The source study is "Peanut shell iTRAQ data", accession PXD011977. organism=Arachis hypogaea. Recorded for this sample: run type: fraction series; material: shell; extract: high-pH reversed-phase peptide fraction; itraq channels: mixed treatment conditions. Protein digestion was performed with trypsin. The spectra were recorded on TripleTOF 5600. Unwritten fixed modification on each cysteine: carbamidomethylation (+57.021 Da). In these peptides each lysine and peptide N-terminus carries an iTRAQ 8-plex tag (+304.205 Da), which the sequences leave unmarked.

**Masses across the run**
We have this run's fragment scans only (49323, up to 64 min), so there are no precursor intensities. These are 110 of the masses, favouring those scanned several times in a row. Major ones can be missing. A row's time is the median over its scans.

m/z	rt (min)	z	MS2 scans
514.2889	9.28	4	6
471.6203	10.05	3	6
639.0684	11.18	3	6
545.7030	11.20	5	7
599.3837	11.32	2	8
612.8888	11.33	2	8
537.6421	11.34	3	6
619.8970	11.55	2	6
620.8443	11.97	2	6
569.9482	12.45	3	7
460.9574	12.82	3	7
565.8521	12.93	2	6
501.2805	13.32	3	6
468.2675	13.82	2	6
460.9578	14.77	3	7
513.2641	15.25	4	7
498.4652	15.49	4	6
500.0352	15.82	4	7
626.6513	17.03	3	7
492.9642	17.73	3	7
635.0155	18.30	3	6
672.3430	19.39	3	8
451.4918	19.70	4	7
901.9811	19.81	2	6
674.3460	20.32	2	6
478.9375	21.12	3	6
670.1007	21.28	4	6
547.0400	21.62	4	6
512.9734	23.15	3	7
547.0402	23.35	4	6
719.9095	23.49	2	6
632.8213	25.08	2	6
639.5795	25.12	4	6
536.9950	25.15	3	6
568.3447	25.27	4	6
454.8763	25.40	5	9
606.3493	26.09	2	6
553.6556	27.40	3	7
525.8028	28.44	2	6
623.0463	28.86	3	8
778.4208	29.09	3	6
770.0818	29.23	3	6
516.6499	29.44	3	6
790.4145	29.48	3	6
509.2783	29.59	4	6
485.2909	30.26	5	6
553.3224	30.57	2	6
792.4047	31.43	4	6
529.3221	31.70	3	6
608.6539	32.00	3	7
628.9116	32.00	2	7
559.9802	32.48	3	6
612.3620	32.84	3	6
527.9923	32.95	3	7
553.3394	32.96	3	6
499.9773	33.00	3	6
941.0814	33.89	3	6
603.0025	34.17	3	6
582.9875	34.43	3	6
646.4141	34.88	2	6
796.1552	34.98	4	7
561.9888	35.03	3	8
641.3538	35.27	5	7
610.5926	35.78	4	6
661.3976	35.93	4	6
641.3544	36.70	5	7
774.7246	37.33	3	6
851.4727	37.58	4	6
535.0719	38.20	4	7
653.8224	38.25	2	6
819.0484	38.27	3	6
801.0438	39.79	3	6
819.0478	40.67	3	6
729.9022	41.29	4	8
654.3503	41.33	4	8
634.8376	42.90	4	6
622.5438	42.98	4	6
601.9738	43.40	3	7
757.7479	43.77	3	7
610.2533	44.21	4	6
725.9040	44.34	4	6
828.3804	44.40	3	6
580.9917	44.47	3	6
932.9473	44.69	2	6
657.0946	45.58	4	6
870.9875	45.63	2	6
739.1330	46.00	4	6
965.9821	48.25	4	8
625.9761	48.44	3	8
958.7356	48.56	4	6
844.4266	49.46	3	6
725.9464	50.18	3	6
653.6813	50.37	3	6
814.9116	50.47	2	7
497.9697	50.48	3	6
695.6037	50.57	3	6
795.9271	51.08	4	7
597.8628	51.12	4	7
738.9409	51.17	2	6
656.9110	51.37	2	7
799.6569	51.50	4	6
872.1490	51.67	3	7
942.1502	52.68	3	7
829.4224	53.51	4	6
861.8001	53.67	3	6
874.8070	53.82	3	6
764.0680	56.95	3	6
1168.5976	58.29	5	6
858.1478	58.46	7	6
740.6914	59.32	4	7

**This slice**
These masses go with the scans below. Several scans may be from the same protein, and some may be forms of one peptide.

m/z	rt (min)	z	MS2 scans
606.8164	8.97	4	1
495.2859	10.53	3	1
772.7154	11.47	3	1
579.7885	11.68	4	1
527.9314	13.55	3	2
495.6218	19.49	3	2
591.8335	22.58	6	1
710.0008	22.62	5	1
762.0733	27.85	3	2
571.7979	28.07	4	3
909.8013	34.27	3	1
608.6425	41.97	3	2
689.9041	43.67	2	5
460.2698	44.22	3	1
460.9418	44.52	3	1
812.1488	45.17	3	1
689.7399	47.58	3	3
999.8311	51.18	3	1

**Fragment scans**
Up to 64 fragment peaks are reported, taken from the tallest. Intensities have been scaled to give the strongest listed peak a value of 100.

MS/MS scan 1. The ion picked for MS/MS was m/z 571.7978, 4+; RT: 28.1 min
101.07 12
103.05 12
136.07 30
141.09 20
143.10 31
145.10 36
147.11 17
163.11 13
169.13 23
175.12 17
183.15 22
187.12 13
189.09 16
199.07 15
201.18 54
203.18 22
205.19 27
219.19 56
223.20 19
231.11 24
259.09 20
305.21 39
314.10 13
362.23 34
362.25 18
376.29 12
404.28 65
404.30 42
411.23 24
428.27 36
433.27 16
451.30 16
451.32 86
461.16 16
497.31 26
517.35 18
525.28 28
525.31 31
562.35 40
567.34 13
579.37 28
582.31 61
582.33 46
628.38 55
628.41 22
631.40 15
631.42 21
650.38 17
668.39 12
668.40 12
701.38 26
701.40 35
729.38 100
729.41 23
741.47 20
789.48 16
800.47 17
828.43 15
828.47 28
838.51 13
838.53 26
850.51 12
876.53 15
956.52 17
Sequences that fit: {"GYGFVQFDSEEAAQK": "99%"}
Protein: a variant or close relative of Polyadenylate-binding protein (Ahy_A06g030930, A0A445CXW8)
Annotated peaks:
- imm Q, 101.07
- imm Y, 136.07
- tag ion, 305.21
- b1, 362.23
- y1, 451.32
- y7-NH3 2+, 525.28
- y2-NH3, 562.35
- y2, 579.37
- b3, 582.31
- b4, 729.38
- b5, 828.47
- y5, 850.51
- b6, 956.52

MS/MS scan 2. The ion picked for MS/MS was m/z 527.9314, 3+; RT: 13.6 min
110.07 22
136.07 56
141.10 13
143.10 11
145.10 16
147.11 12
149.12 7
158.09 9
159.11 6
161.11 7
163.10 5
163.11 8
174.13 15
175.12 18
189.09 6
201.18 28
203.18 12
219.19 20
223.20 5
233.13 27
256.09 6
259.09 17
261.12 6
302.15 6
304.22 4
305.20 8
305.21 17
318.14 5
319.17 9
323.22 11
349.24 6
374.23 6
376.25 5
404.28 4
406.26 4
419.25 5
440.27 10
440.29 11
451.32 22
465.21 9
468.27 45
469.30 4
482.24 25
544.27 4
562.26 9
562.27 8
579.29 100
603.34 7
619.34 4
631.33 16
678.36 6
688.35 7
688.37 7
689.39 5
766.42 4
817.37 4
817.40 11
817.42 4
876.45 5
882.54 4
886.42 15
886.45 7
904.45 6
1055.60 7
Sequences that fit: {"YYGESVPYGSR": "99%"}
Protein: Lysosomal Pro-X carboxypeptidase (Ahy_B01g053196, A0A445ARC0)
Annotated peaks:
- imm Y, 136.07
- y1-NH3, 158.09
- y1, 175.12
- internal-PY-CO, 233.13
- internal-PY, 261.12
- y3-NH3, 302.15
- tag ion, 305.21
- internal-PYG, 318.14
- y3, 319.17
- a1, 440.29
- y4-NH3, 465.21
- b1, 468.27
- y4, 482.24
- y5-NH3, 562.26
- y5, 579.29
- a2, 603.34
- b2, 631.33
- y6, 678.36
- b3, 688.37
- b4, 817.40
- b5-H2O, 886.42
- b5, 904.45

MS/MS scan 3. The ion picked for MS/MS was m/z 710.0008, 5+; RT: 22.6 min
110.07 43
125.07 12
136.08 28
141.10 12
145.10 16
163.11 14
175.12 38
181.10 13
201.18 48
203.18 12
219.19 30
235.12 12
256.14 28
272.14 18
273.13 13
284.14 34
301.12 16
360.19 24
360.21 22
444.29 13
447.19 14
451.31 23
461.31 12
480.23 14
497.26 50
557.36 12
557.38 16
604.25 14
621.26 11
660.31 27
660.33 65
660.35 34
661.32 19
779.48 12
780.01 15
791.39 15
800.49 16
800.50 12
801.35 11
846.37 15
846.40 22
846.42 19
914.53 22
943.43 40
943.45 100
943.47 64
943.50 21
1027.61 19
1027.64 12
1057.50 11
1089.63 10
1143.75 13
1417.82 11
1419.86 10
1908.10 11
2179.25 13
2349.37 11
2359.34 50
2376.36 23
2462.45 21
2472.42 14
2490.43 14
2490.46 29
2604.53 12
Sequences that fit: {"RIPENIVKPHDRDPTLIPWYHANR": "99%"}
Protein: DNA repair RAD52-like protein (Ahy_B10g101120, A0A444WYJ9)
Annotated peaks:
- imm H, 110.07
- imm Y, 136.08
- y1, 175.12
- y2-NH3, 272.14
- b1, 461.31
- y4-NH3, 480.23
- y4, 497.26
- b2-NH3, 557.38
- y5, 660.33
- b8 2+, 780.01
- b4, 800.49
- y6, 846.40
- b5, 914.53
- y7, 943.45
- b6, 1027.61
- b11, 1908.10
- b13, 2179.25
- b15-H2O, 2359.34
- a16, 2462.45
- b16-H2O, 2472.42
- b16, 2490.43

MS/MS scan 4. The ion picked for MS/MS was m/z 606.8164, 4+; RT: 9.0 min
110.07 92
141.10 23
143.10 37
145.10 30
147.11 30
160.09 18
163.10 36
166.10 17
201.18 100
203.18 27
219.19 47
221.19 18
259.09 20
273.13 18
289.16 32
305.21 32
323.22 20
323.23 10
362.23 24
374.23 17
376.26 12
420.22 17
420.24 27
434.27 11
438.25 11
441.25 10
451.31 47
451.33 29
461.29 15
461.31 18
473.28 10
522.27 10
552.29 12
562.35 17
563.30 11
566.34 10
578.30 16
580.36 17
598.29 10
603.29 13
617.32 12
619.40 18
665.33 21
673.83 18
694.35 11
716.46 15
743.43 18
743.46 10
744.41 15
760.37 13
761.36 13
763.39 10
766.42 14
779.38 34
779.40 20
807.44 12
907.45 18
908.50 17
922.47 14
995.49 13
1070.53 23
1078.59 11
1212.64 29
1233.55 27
Sequences that fit: {"DTGSNPHGYLPTHYEK": "99%"}
Protein: MPN domain-containing protein (Ahy_A07g037399, A0A445CIN5)
Annotated peaks:
- imm H, 110.07
- b1, 420.24
- y2-H2O, 562.35
- b3, 578.30
- y2, 580.36
- b4, 665.33
- b10 2+, 673.83
- y3, 743.43
- b5-H2O, 761.36
- b5, 779.38
- b7-H2O, 995.49
- b8, 1070.53
- y6, 1078.59

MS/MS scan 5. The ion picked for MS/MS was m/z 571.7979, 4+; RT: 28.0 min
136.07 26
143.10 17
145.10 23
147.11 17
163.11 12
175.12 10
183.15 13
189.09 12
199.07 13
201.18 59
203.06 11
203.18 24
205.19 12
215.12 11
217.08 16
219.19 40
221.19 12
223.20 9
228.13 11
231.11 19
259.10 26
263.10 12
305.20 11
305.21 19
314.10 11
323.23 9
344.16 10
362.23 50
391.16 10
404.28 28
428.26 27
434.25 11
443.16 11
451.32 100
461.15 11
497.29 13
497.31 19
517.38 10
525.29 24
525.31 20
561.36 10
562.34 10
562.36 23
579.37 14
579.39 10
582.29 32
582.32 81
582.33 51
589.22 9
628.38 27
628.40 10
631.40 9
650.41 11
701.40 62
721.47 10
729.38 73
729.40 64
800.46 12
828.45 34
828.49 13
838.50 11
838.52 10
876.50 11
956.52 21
Same precursor as scan 1 and at about the same time. Shared peaks include that scan's b1, b3, b4, b5, b6, y1 and y2.
Sequences that fit: {"GYGFVQFDSEEAAQK": "99%"}
Protein: a variant or close relative of Polyadenylate-binding protein (Ahy_A06g030930, A0A445CXW8)
Annotated peaks:
- imm Y, 136.07
- tag ion, 305.21
- b1, 362.23
- internal-QFD, 391.16
- y1, 451.32
- internal-DSEE, 461.15
- a2, 497.31
- b2, 525.31
- y2-NH3, 562.36
- y2, 579.37
- y8-H2O 2+, 582.29
- b3, 582.32
- y3, 650.41
- b4, 729.38
- a5, 800.46
- b5, 828.45
- b6, 956.52
Another precursor seems to contribute: VLNTGSPITVPVGR (3+, m/z 572.01): y4 428.26, y6 628.38, b3 631.40, b6 876.50

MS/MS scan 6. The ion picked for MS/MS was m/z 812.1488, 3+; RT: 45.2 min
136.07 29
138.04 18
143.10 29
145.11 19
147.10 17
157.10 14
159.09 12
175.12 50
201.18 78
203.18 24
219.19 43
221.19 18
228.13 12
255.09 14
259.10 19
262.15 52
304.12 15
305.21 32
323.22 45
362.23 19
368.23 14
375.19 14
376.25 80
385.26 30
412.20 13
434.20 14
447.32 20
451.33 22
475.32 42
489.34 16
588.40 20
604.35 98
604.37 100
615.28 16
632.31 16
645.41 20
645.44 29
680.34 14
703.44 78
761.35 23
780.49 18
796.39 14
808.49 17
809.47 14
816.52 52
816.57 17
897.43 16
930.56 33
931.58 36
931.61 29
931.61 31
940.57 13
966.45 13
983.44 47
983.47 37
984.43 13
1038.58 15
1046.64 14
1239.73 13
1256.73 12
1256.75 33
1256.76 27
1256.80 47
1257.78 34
Sequences that fit: {"AIDVLNFTPLN(deam)NKPIR": "45%", "ALDVLNFTPLN(deam)NKPIR": "45%"}
These differ only by I and L, which have the same mass.
Protein: Polyadenylate-binding protein (Ahy_A06g030930, A0A445CXW8)
Annotated peaks under the best match:
- y1, 175.12
- y3-NH3, 368.23
- b1, 376.25
- y3, 385.26
- b3, 604.37
- b4, 703.44
- b5, 816.52
- b6, 930.56
- y5, 931.61
- y6, 1046.64
- y8-NH3, 1239.73
- y8, 1256.76

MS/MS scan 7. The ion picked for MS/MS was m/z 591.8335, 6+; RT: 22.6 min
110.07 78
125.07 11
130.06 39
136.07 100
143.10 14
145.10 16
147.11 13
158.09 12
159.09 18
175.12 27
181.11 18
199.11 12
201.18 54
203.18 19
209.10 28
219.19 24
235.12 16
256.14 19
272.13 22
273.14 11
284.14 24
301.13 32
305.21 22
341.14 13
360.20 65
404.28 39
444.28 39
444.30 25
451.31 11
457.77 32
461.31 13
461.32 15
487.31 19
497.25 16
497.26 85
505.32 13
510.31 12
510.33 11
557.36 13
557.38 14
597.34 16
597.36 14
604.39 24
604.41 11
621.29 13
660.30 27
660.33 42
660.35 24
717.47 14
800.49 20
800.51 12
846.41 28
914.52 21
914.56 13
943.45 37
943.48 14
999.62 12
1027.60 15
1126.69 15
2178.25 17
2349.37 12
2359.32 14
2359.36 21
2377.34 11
The same neutral mass as scan 3, in a different charge state and at about the same time. Recurring here: that scan's b4, b5, b6, y1, y4, y5, y6 and y7.
Sequences that fit: {"RIPENIVKPHDRDPTLIPWYHANR": "99%"}
Protein: DNA repair RAD52-like protein (Ahy_B10g101120, A0A444WYJ9)
Annotated peaks:
- imm H, 110.07
- imm Y, 136.07
- y1-NH3, 158.09
- imm W, 159.09
- y1, 175.12
- internal-PT, 199.11
- internal-HA, 209.10
- internal-PH, 235.12
- y2-NH3, 272.13
- internal-PW, 284.14
- internal-PEN, 341.14
- y3, 360.20
- b5 2+, 457.77
- b1, 461.32
- y4, 497.26
- b2-NH3, 557.38
- y5, 660.33
- b4, 800.49
- y6, 846.41
- b5, 914.52
- y7, 943.45
- a6, 999.62
- b6, 1027.60
- b7, 1126.69
- a15, 2349.37
- b15-H2O, 2359.36
- b15, 2377.34

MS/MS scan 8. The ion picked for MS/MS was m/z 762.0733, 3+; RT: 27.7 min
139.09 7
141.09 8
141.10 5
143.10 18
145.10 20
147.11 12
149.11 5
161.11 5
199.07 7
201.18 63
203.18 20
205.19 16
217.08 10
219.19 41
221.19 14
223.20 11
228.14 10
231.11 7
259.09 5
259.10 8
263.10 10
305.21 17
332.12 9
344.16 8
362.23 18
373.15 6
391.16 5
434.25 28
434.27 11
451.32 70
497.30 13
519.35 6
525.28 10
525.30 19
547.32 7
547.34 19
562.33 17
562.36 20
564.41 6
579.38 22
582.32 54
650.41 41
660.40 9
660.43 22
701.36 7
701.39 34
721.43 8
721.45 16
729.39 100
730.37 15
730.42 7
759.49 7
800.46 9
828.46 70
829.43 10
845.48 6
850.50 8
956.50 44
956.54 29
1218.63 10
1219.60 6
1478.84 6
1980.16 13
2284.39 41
The same neutral mass as scan 5, in a different charge state and at about the same time. Recurring here: scan 5's b2, b3, b4, b5, b6, y1, y2 and y3.
Sequences that fit: {"GYGFVQFDSEEAAQK": "90%"}
Protein: a variant or close relative of Polyadenylate-binding protein (Ahy_A06g030930, A0A445CXW8)
Annotated peaks:
- internal-SE-H2O, 199.07
- internal-SE, 217.08
- internal-VQ, 228.14
- internal-EE, 259.09
- internal-FD, 263.10
- b1, 362.23
- y1, 451.32
- a2, 497.30
- y7-NH3 2+, 525.28
- b2, 525.30
- y2-NH3, 562.36
- y2, 579.38
- b3, 582.32
- y3, 650.41
- a4, 701.39
- y4, 721.45
- b4, 729.39
- a5, 800.46
- b5, 828.46
- y5, 850.50
- b6, 956.50
- b8, 1218.63

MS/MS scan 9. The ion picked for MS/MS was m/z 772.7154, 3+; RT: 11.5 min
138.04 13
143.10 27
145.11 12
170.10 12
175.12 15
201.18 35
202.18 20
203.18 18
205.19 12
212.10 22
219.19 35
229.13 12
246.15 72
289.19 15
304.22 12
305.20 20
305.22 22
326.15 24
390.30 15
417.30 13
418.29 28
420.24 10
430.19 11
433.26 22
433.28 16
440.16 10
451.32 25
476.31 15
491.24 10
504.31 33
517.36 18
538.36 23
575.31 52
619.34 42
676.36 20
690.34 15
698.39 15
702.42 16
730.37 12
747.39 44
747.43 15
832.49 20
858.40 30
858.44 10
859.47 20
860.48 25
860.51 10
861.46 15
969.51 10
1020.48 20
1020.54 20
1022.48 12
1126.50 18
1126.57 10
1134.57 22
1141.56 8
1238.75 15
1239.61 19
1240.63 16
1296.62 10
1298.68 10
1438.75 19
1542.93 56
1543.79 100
Sequences that fit: {"QADGALCPNNLCCSK": "99%"}
Protein: chitinase (Ahy_A01g003889, A0A445EU47) (or a close relative)
Annotated peaks:
- y1, 451.32
- a2, 476.31
- b2, 504.31
- b3, 619.34
- b4, 676.36
- y3, 698.39
- b5-NH3, 730.37
- b5, 747.39
- a6, 832.49
- y4, 858.40
- b6, 860.48
- y8, 1296.62

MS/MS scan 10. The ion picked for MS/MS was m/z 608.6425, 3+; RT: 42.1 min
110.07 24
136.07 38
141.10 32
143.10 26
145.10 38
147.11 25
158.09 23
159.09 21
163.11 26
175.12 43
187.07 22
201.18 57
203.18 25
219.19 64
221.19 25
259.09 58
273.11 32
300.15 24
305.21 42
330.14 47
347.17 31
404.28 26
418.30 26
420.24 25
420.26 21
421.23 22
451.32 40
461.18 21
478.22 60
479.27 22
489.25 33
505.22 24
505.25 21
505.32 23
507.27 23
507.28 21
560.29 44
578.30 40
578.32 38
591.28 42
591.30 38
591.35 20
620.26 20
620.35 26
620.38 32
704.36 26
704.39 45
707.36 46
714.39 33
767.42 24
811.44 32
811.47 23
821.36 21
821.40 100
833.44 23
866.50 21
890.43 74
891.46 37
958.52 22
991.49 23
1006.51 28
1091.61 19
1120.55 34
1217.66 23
Sequences that fit: {"DSAENLGELLMGDR": "99%"}
Protein: Major facilitator superfamily (MFS) profile domain-containing protein (Ahy_B01g055239, A0A445AVP1)
Annotated peaks:
- y1-NH3, 158.09
- y1, 175.12
- internal-LGE, 300.15
- tag ion, 305.21
- y3-NH3, 330.14
- y3, 347.17
- b1, 420.24
- y4-NH3, 461.18
- y4, 478.22
- a2, 479.27
- b2-H2O, 489.25
- b2, 507.27
- b3-H2O, 560.29
- b3, 578.30
- y5, 591.28
- b4, 707.36
- b5, 821.40
- y8, 890.43
- b7, 991.49
- b8, 1120.55

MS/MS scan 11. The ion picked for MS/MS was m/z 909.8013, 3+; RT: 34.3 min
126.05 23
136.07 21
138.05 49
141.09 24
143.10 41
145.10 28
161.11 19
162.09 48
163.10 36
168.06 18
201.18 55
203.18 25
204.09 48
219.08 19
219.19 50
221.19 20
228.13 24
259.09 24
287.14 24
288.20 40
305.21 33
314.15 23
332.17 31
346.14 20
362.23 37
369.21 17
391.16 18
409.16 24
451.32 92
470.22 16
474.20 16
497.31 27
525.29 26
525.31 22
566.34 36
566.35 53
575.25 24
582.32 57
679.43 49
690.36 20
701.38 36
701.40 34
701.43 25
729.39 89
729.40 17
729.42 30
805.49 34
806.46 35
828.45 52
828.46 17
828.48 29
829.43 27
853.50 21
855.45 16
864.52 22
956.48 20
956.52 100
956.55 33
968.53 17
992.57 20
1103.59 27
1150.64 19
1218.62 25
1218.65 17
Sequences that fit: {"GYGFVQFDTEESAQNAIDK": "99%"}
Protein: Polyadenylate-binding protein (Ahy_A06g030930, A0A445CXW8)
Annotated peaks:
- imm Y, 136.07
- tag ion, 305.21
- internal-AQN, 314.15
- b1, 362.23
- internal-QFD, 391.16
- y1, 451.32
- a2, 497.31
- b2, 525.29
- y2, 566.34
- b3, 582.32
- y3, 679.43
- b4, 729.39
- b5, 828.45
- y5, 864.52
- b6, 956.52
- y6, 992.57
- b7, 1103.59
- y8, 1150.64
- b8, 1218.62

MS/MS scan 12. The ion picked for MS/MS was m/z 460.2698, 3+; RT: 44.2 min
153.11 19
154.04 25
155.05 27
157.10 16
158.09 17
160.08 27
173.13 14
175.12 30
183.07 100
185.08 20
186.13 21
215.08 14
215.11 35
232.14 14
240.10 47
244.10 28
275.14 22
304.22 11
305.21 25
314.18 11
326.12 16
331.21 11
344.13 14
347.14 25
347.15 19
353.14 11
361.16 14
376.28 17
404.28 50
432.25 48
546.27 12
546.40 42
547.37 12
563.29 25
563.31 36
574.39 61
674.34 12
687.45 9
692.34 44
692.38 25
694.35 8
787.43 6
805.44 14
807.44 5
Sequences that fit: {"VGLLEMTVGR": "99%"}
Protein: WEB family protein (Ahy_B03g067580, A0A445A763)
Annotated peaks:
- y1-NH3, 158.09
- y1, 175.12
- y2-NH3, 215.11
- y2, 232.14
- y3-NH3, 314.18
- y3, 331.21
- b1, 404.28
- y4, 432.25
- y5-NH3, 546.27
- y5, 563.29
- b3, 574.39
- y6-H2O, 674.34
- y6, 692.34
- y7, 805.44

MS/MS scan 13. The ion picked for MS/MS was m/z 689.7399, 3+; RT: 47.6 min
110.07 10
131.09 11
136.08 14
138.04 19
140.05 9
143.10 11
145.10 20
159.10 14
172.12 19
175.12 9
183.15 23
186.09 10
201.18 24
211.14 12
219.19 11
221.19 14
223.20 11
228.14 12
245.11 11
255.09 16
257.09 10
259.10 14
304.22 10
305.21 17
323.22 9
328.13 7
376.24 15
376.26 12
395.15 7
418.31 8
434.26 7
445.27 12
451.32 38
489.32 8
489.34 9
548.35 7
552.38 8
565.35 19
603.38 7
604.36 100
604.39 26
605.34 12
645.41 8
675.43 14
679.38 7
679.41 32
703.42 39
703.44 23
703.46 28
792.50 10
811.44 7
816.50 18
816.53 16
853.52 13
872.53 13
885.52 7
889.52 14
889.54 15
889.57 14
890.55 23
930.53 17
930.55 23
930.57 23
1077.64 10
Sequences that fit: {"AIDVLNFTPLNNK": "50%", "ALDVLNFTPLNNK": "50%"}
These differ only by I and L, which have the same mass.
Protein: Polyadenylate-binding protein (Ahy_A06g030930, A0A445CXW8)
Annotated peaks under the best match:
- y5 2+, 445.27
- y1, 451.32
- b2, 489.34
- b3, 604.36
- a4, 675.43
- y3, 679.41
- b4, 703.44
- y4, 792.50
- b5, 816.50
- y5-NH3, 872.53
- y5, 889.54
- b6, 930.55
- b7, 1077.64

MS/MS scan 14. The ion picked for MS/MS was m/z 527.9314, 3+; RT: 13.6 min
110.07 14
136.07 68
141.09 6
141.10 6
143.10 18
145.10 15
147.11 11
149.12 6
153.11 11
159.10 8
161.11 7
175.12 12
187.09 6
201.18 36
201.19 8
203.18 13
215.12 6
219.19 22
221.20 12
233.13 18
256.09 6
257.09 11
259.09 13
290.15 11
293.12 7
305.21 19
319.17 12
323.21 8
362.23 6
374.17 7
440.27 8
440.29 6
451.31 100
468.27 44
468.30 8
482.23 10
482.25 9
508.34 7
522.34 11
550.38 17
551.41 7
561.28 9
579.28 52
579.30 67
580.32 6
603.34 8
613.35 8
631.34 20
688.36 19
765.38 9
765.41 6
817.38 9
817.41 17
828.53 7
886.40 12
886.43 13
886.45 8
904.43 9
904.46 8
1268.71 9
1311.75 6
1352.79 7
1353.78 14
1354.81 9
The same precursor as scan 2 and at about the same time. Recurring here: scan 2's b1, b2, b3, b4, y1, y3, y4 and y5.
Sequences that fit: {"YYGESVPYGSR": "99%"}
Protein: Lysosomal Pro-X carboxypeptidase (Ahy_B01g053196, A0A445ARC0)
Annotated peaks:
- imm Y, 136.07
- y1, 175.12
- y5 2+, 290.15
- tag ion, 305.21
- y3, 319.17
- b1, 468.27
- y4, 482.23
- y5-H2O, 561.28
- y5, 579.30
- a2, 603.34
- b2, 631.34
- b3, 688.36
- y7, 765.38
- b4, 817.41
- b5-H2O, 886.43
- b5, 904.43

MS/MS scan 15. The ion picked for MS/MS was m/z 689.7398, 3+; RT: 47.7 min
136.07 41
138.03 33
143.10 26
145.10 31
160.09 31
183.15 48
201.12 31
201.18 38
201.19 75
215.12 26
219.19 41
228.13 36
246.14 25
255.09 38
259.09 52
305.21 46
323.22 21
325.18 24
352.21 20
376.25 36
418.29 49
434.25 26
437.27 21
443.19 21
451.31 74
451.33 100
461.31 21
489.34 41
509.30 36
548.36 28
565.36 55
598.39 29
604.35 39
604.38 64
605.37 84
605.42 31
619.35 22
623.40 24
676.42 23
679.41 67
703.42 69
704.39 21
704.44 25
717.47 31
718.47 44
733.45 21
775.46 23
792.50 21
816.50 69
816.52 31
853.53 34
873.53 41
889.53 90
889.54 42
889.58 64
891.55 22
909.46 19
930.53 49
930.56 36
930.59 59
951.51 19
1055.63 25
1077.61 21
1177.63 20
Sequences that fit: {"AIDVLNFTPLNNK": "50%", "ALDVLNFTPLNNK": "50%"}
These differ only by I and L, which have the same mass.
Protein: Polyadenylate-binding protein (Ahy_A06g030930, A0A445CXW8)
Annotated peaks under the best match:
- b1, 376.25
- y1, 451.33
- b2, 489.34
- y2, 565.36
- y3, 679.41
- b4, 703.42
- y4-NH3, 775.46
- y4, 792.50
- b5, 816.50
- y5, 889.54
- b6, 930.56
- b7, 1077.61

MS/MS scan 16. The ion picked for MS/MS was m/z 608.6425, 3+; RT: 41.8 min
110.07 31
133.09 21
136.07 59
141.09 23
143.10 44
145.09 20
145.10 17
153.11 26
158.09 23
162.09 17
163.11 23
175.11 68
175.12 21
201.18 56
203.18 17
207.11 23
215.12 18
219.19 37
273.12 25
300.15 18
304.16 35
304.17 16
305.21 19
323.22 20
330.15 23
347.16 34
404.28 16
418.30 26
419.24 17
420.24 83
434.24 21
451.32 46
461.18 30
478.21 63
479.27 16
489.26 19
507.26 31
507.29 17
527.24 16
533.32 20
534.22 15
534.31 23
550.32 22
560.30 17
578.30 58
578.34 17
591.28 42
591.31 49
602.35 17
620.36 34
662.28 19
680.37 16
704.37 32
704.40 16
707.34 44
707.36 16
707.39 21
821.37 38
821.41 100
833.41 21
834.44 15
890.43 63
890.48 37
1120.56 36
Same precursor as scan 10 and at about the same time. Recurring here: that scan's b4, b5, b8, y1, y3, y4, y5 and y8.
Sequences that fit: {"DSAENLGELLMGDR": "99%"}
Protein: Major facilitator superfamily (MFS) profile domain-containing protein (Ahy_B01g055239, A0A445AVP1)
Annotated peaks:
- y1-NH3, 158.09
- y1, 175.12
- y2-NH3, 273.12
- internal-LGE, 300.15
- y3, 347.16
- b1, 420.24
- y4-NH3, 461.18
- y4, 478.21
- a2, 479.27
- b2-H2O, 489.26
- b2, 507.26
- a3, 550.32
- b3-H2O, 560.30
- b3, 578.30
- y5, 591.28
- y6, 704.37
- b4, 707.34
- b5, 821.41
- y7, 833.41
- y8, 890.43
- b8, 1120.56

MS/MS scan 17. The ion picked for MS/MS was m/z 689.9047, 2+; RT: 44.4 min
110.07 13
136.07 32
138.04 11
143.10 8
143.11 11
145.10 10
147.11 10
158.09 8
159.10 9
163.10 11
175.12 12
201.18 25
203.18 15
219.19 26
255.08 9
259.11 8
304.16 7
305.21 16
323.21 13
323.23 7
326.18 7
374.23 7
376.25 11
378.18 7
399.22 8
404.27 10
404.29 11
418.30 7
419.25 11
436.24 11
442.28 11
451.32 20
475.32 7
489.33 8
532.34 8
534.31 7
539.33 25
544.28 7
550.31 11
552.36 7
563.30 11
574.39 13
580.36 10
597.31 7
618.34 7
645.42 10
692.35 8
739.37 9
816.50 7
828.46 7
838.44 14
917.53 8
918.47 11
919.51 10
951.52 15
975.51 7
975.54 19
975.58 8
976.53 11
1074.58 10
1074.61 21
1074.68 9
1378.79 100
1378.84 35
The same neutral mass as scan 12, at another charge and at about the same time. Recurring here: scan 12's b1, b3, y1, y5 and y6.
Sequences that fit: {"VGLLEMTVGR": "90%"}
Protein: WEB family protein (Ahy_B03g067580, A0A445A763)
Annotated peaks:
- y1-NH3, 158.09
- y1, 175.12
- b1, 404.29
- y5, 563.30
- b3, 574.39
- y6, 692.35
- b5, 816.50
- y9, 975.54

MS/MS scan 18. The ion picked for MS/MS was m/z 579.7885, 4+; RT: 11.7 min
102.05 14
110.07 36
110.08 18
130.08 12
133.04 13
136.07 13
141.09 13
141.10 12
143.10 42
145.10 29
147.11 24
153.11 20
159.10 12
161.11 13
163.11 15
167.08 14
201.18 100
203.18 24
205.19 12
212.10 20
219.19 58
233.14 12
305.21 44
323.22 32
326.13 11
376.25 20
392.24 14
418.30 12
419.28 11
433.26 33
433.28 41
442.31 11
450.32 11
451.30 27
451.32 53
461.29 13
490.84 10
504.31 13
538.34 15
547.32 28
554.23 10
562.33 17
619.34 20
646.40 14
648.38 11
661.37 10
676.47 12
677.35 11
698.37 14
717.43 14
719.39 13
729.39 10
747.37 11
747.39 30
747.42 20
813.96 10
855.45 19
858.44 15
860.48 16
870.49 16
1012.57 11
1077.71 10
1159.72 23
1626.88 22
Same neutral mass as scan 9, in a different charge state and at about the same time. Recurring here: that scan's b2, b3, b5, b6 and y1.
Sequences that fit: {"QADGALCPNNLCCSK": "99%"}
Protein: chitinase (Ahy_A01g003889, A0A445EU47) (or a close relative)
Annotated peaks:
- imm C(cam), 133.04
- tag ion, 305.21
- b1, 433.28
- y1, 451.32
- b2, 504.31
- b3, 619.34
- y3, 698.37
- b5-H2O, 729.39
- b5, 747.39
- b6, 860.48

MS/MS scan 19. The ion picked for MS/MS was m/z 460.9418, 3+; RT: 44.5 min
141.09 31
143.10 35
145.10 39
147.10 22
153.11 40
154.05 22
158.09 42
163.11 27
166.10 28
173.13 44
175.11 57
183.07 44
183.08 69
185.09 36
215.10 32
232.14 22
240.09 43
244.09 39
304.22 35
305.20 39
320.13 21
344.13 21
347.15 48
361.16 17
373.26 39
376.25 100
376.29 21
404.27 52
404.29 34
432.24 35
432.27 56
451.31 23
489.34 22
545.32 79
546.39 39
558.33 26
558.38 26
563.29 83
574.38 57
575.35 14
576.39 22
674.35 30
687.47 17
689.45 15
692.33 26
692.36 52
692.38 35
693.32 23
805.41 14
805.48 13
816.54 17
Sequences that fit: {"VGLLEMTVGR via the M+2 peak": "65%"}
Protein: WEB family protein (Ahy_B03g067580, A0A445A763), if the peptide is right
Annotated peaks:
- y1-NH3, 158.09
- y2, 232.14
- a1, 376.29
- a3, 546.39
- y5, 563.29
- b3, 574.38
- b4, 687.47
- y6, 692.33
- y7, 805.41

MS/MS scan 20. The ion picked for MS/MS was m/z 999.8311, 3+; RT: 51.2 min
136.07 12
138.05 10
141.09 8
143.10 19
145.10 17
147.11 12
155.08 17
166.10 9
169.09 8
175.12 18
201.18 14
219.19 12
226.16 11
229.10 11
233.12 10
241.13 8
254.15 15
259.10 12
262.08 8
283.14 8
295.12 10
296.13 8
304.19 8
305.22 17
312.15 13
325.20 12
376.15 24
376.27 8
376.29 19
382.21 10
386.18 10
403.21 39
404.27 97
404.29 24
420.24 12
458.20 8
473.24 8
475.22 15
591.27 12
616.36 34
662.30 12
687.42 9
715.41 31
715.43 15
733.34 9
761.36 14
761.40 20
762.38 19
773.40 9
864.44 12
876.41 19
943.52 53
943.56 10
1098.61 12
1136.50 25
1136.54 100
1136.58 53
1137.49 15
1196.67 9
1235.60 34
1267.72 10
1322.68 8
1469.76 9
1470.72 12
Sequences that fit: {"VPDVPMPGVAGGM(ox)FSVPYDVAGMPMR": "90%"}
Protein: a variant or close relative of Polyadenylate-binding protein (Ahy_A06g030930, A0A445CXW8)
Annotated peaks:
- internal-PG, 155.08
- internal-PM, 229.10
- tag ion, 305.22
- a1, 376.29
- internal-PGVAG, 382.21
- y3-NH3, 386.18
- y3, 403.21
- b1, 404.27
- internal-VPYD, 475.22
- y5, 591.27
- b3, 616.36
- y6, 662.30
- b4, 715.43
- y8, 876.41
- b6, 943.52
- y10, 1136.54
- b9, 1196.67
- y11, 1235.60
- b10, 1267.72

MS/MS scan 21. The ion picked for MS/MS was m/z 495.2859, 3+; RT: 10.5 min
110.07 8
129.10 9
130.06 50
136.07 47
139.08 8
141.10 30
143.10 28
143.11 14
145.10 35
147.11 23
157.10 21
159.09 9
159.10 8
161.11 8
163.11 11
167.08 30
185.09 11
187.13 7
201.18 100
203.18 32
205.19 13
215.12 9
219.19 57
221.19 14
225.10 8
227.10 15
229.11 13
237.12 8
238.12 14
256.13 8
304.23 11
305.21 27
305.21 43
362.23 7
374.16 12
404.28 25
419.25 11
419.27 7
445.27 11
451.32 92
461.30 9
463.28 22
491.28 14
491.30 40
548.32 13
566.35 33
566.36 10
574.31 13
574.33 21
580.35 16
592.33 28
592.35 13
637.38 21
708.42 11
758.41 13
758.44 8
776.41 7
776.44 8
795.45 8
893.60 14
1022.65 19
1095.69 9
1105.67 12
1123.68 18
Sequences that fit: {"WTPSAADK": "99%"}
Protein: chitinase (Ahy_A01g003889, A0A445EU47)
Annotated peaks:
- imm W, 159.09
- internal-PSA-H2O, 238.12
- internal-PSA, 256.13
- tag ion, 305.21
- y1, 451.32
- b1, 491.30
- y2, 566.35
- b2-H2O, 574.33
- b2, 592.33
- y3, 637.38
- y4, 708.42
- b4-H2O, 758.41
- b4, 776.44
- y5, 795.45

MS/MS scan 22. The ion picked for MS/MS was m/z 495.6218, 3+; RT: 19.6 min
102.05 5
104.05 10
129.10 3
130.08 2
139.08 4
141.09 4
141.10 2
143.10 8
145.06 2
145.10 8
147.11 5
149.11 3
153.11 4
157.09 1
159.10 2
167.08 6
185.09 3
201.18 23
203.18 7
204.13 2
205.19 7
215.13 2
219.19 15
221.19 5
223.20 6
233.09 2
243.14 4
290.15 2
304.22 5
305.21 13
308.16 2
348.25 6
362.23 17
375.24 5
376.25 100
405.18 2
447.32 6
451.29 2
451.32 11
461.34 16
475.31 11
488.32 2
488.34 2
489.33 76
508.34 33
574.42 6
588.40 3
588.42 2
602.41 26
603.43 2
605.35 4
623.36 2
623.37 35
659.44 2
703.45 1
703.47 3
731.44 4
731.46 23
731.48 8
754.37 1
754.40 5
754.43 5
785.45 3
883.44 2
Sequences that fit: {"ALLEMN(deam)GK": "99%"}
Protein: a variant or close relative of Polyadenylate-binding protein (Ahy_A06g030930, A0A445CXW8)
Annotated peaks:
- imm M, 104.05
- tag ion, 305.21
- a1, 348.25
- b1, 376.25
- y1, 451.32
- a2, 461.34
- b2, 489.33
- y2, 508.34
- a3, 574.42
- b3, 602.41
- y3, 623.37
- b4, 731.46
- y4, 754.40
- y5, 883.44

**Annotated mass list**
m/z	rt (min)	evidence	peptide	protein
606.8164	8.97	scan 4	DTGSNPHGYLPTHYEK	MPN domain-containing protein (A0A445CIN5)
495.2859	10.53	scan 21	WTPSAADK	chitinase (A0A445EU47)
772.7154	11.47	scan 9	QADGALCPNNLCCSK	chitinase (A0A445EU47) (or a close relative)
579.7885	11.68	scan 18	QADGALCPNNLCCSK	chitinase (A0A445EU47) (or a close relative)
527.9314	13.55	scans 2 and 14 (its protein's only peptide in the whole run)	YYGESVPYGSR	Lysosomal Pro-X carboxypeptidase (A0A445ARC0) (rests on one peptide)
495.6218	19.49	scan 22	ALLEMN(deam)GK	a variant or close relative of Polyadenylate-binding protein (A0A445CXW8)
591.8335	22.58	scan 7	RIPENIVKPHDRDPTLIPWYHANR	DNA repair RAD52-like protein (A0A444WYJ9)
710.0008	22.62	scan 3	RIPENIVKPHDRDPTLIPWYHANR	DNA repair RAD52-like protein (A0A444WYJ9)
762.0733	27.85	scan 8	GYGFVQFDSEEAAQK	a variant or close relative of Polyadenylate-binding protein (A0A445CXW8)
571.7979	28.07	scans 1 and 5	GYGFVQFDSEEAAQK	a variant or close relative of Polyadenylate-binding protein (A0A445CXW8)
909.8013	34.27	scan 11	GYGFVQFDTEESAQNAIDK	Polyadenylate-binding protein (A0A445CXW8)
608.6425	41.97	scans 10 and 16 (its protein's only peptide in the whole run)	DSAENLGELLMGDR	Major facilitator superfamily (MFS) profile domain-containing protein (A0A445AVP1) (rests on one peptide)
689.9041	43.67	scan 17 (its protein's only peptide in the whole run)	VGLLEMTVGR	WEB family protein (A0A445A763) (rests on one peptide)
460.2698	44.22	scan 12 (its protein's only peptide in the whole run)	VGLLEMTVGR	WEB family protein (A0A445A763) (rests on one peptide)
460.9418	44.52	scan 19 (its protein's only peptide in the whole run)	VGLLEMTVGR via the M+2 peak (uncertain)	WEB family protein (A0A445A763), if the peptide is right (rests on one peptide)
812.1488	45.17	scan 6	AIDVLNFTPLN(deam)NKPIR (I or L uncertain)	Polyadenylate-binding protein (A0A445CXW8)
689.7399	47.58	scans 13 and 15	AIDVLNFTPLNNK (I or L uncertain)	Polyadenylate-binding protein (A0A445CXW8)
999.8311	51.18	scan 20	VPDVPMPGVAGGM(ox)FSVPYDVAGMPMR	a variant or close relative of Polyadenylate-binding protein (A0A445CXW8)

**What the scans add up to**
- Scans 1, 5, 6, 8, 11, 13, 15, 20 and 22: 6 peptides of Polyadenylate-binding protein (Ahy_A06g030930, A0A445CXW8) or of its close relatives.
- Scans 9, 18 and 21: 2 peptides of chitinase (Ahy_A01g003889, A0A445EU47). These scans cover residues 35-49 and 261-268 of its 328 residues. 1 of the peptides could also come from a close relative.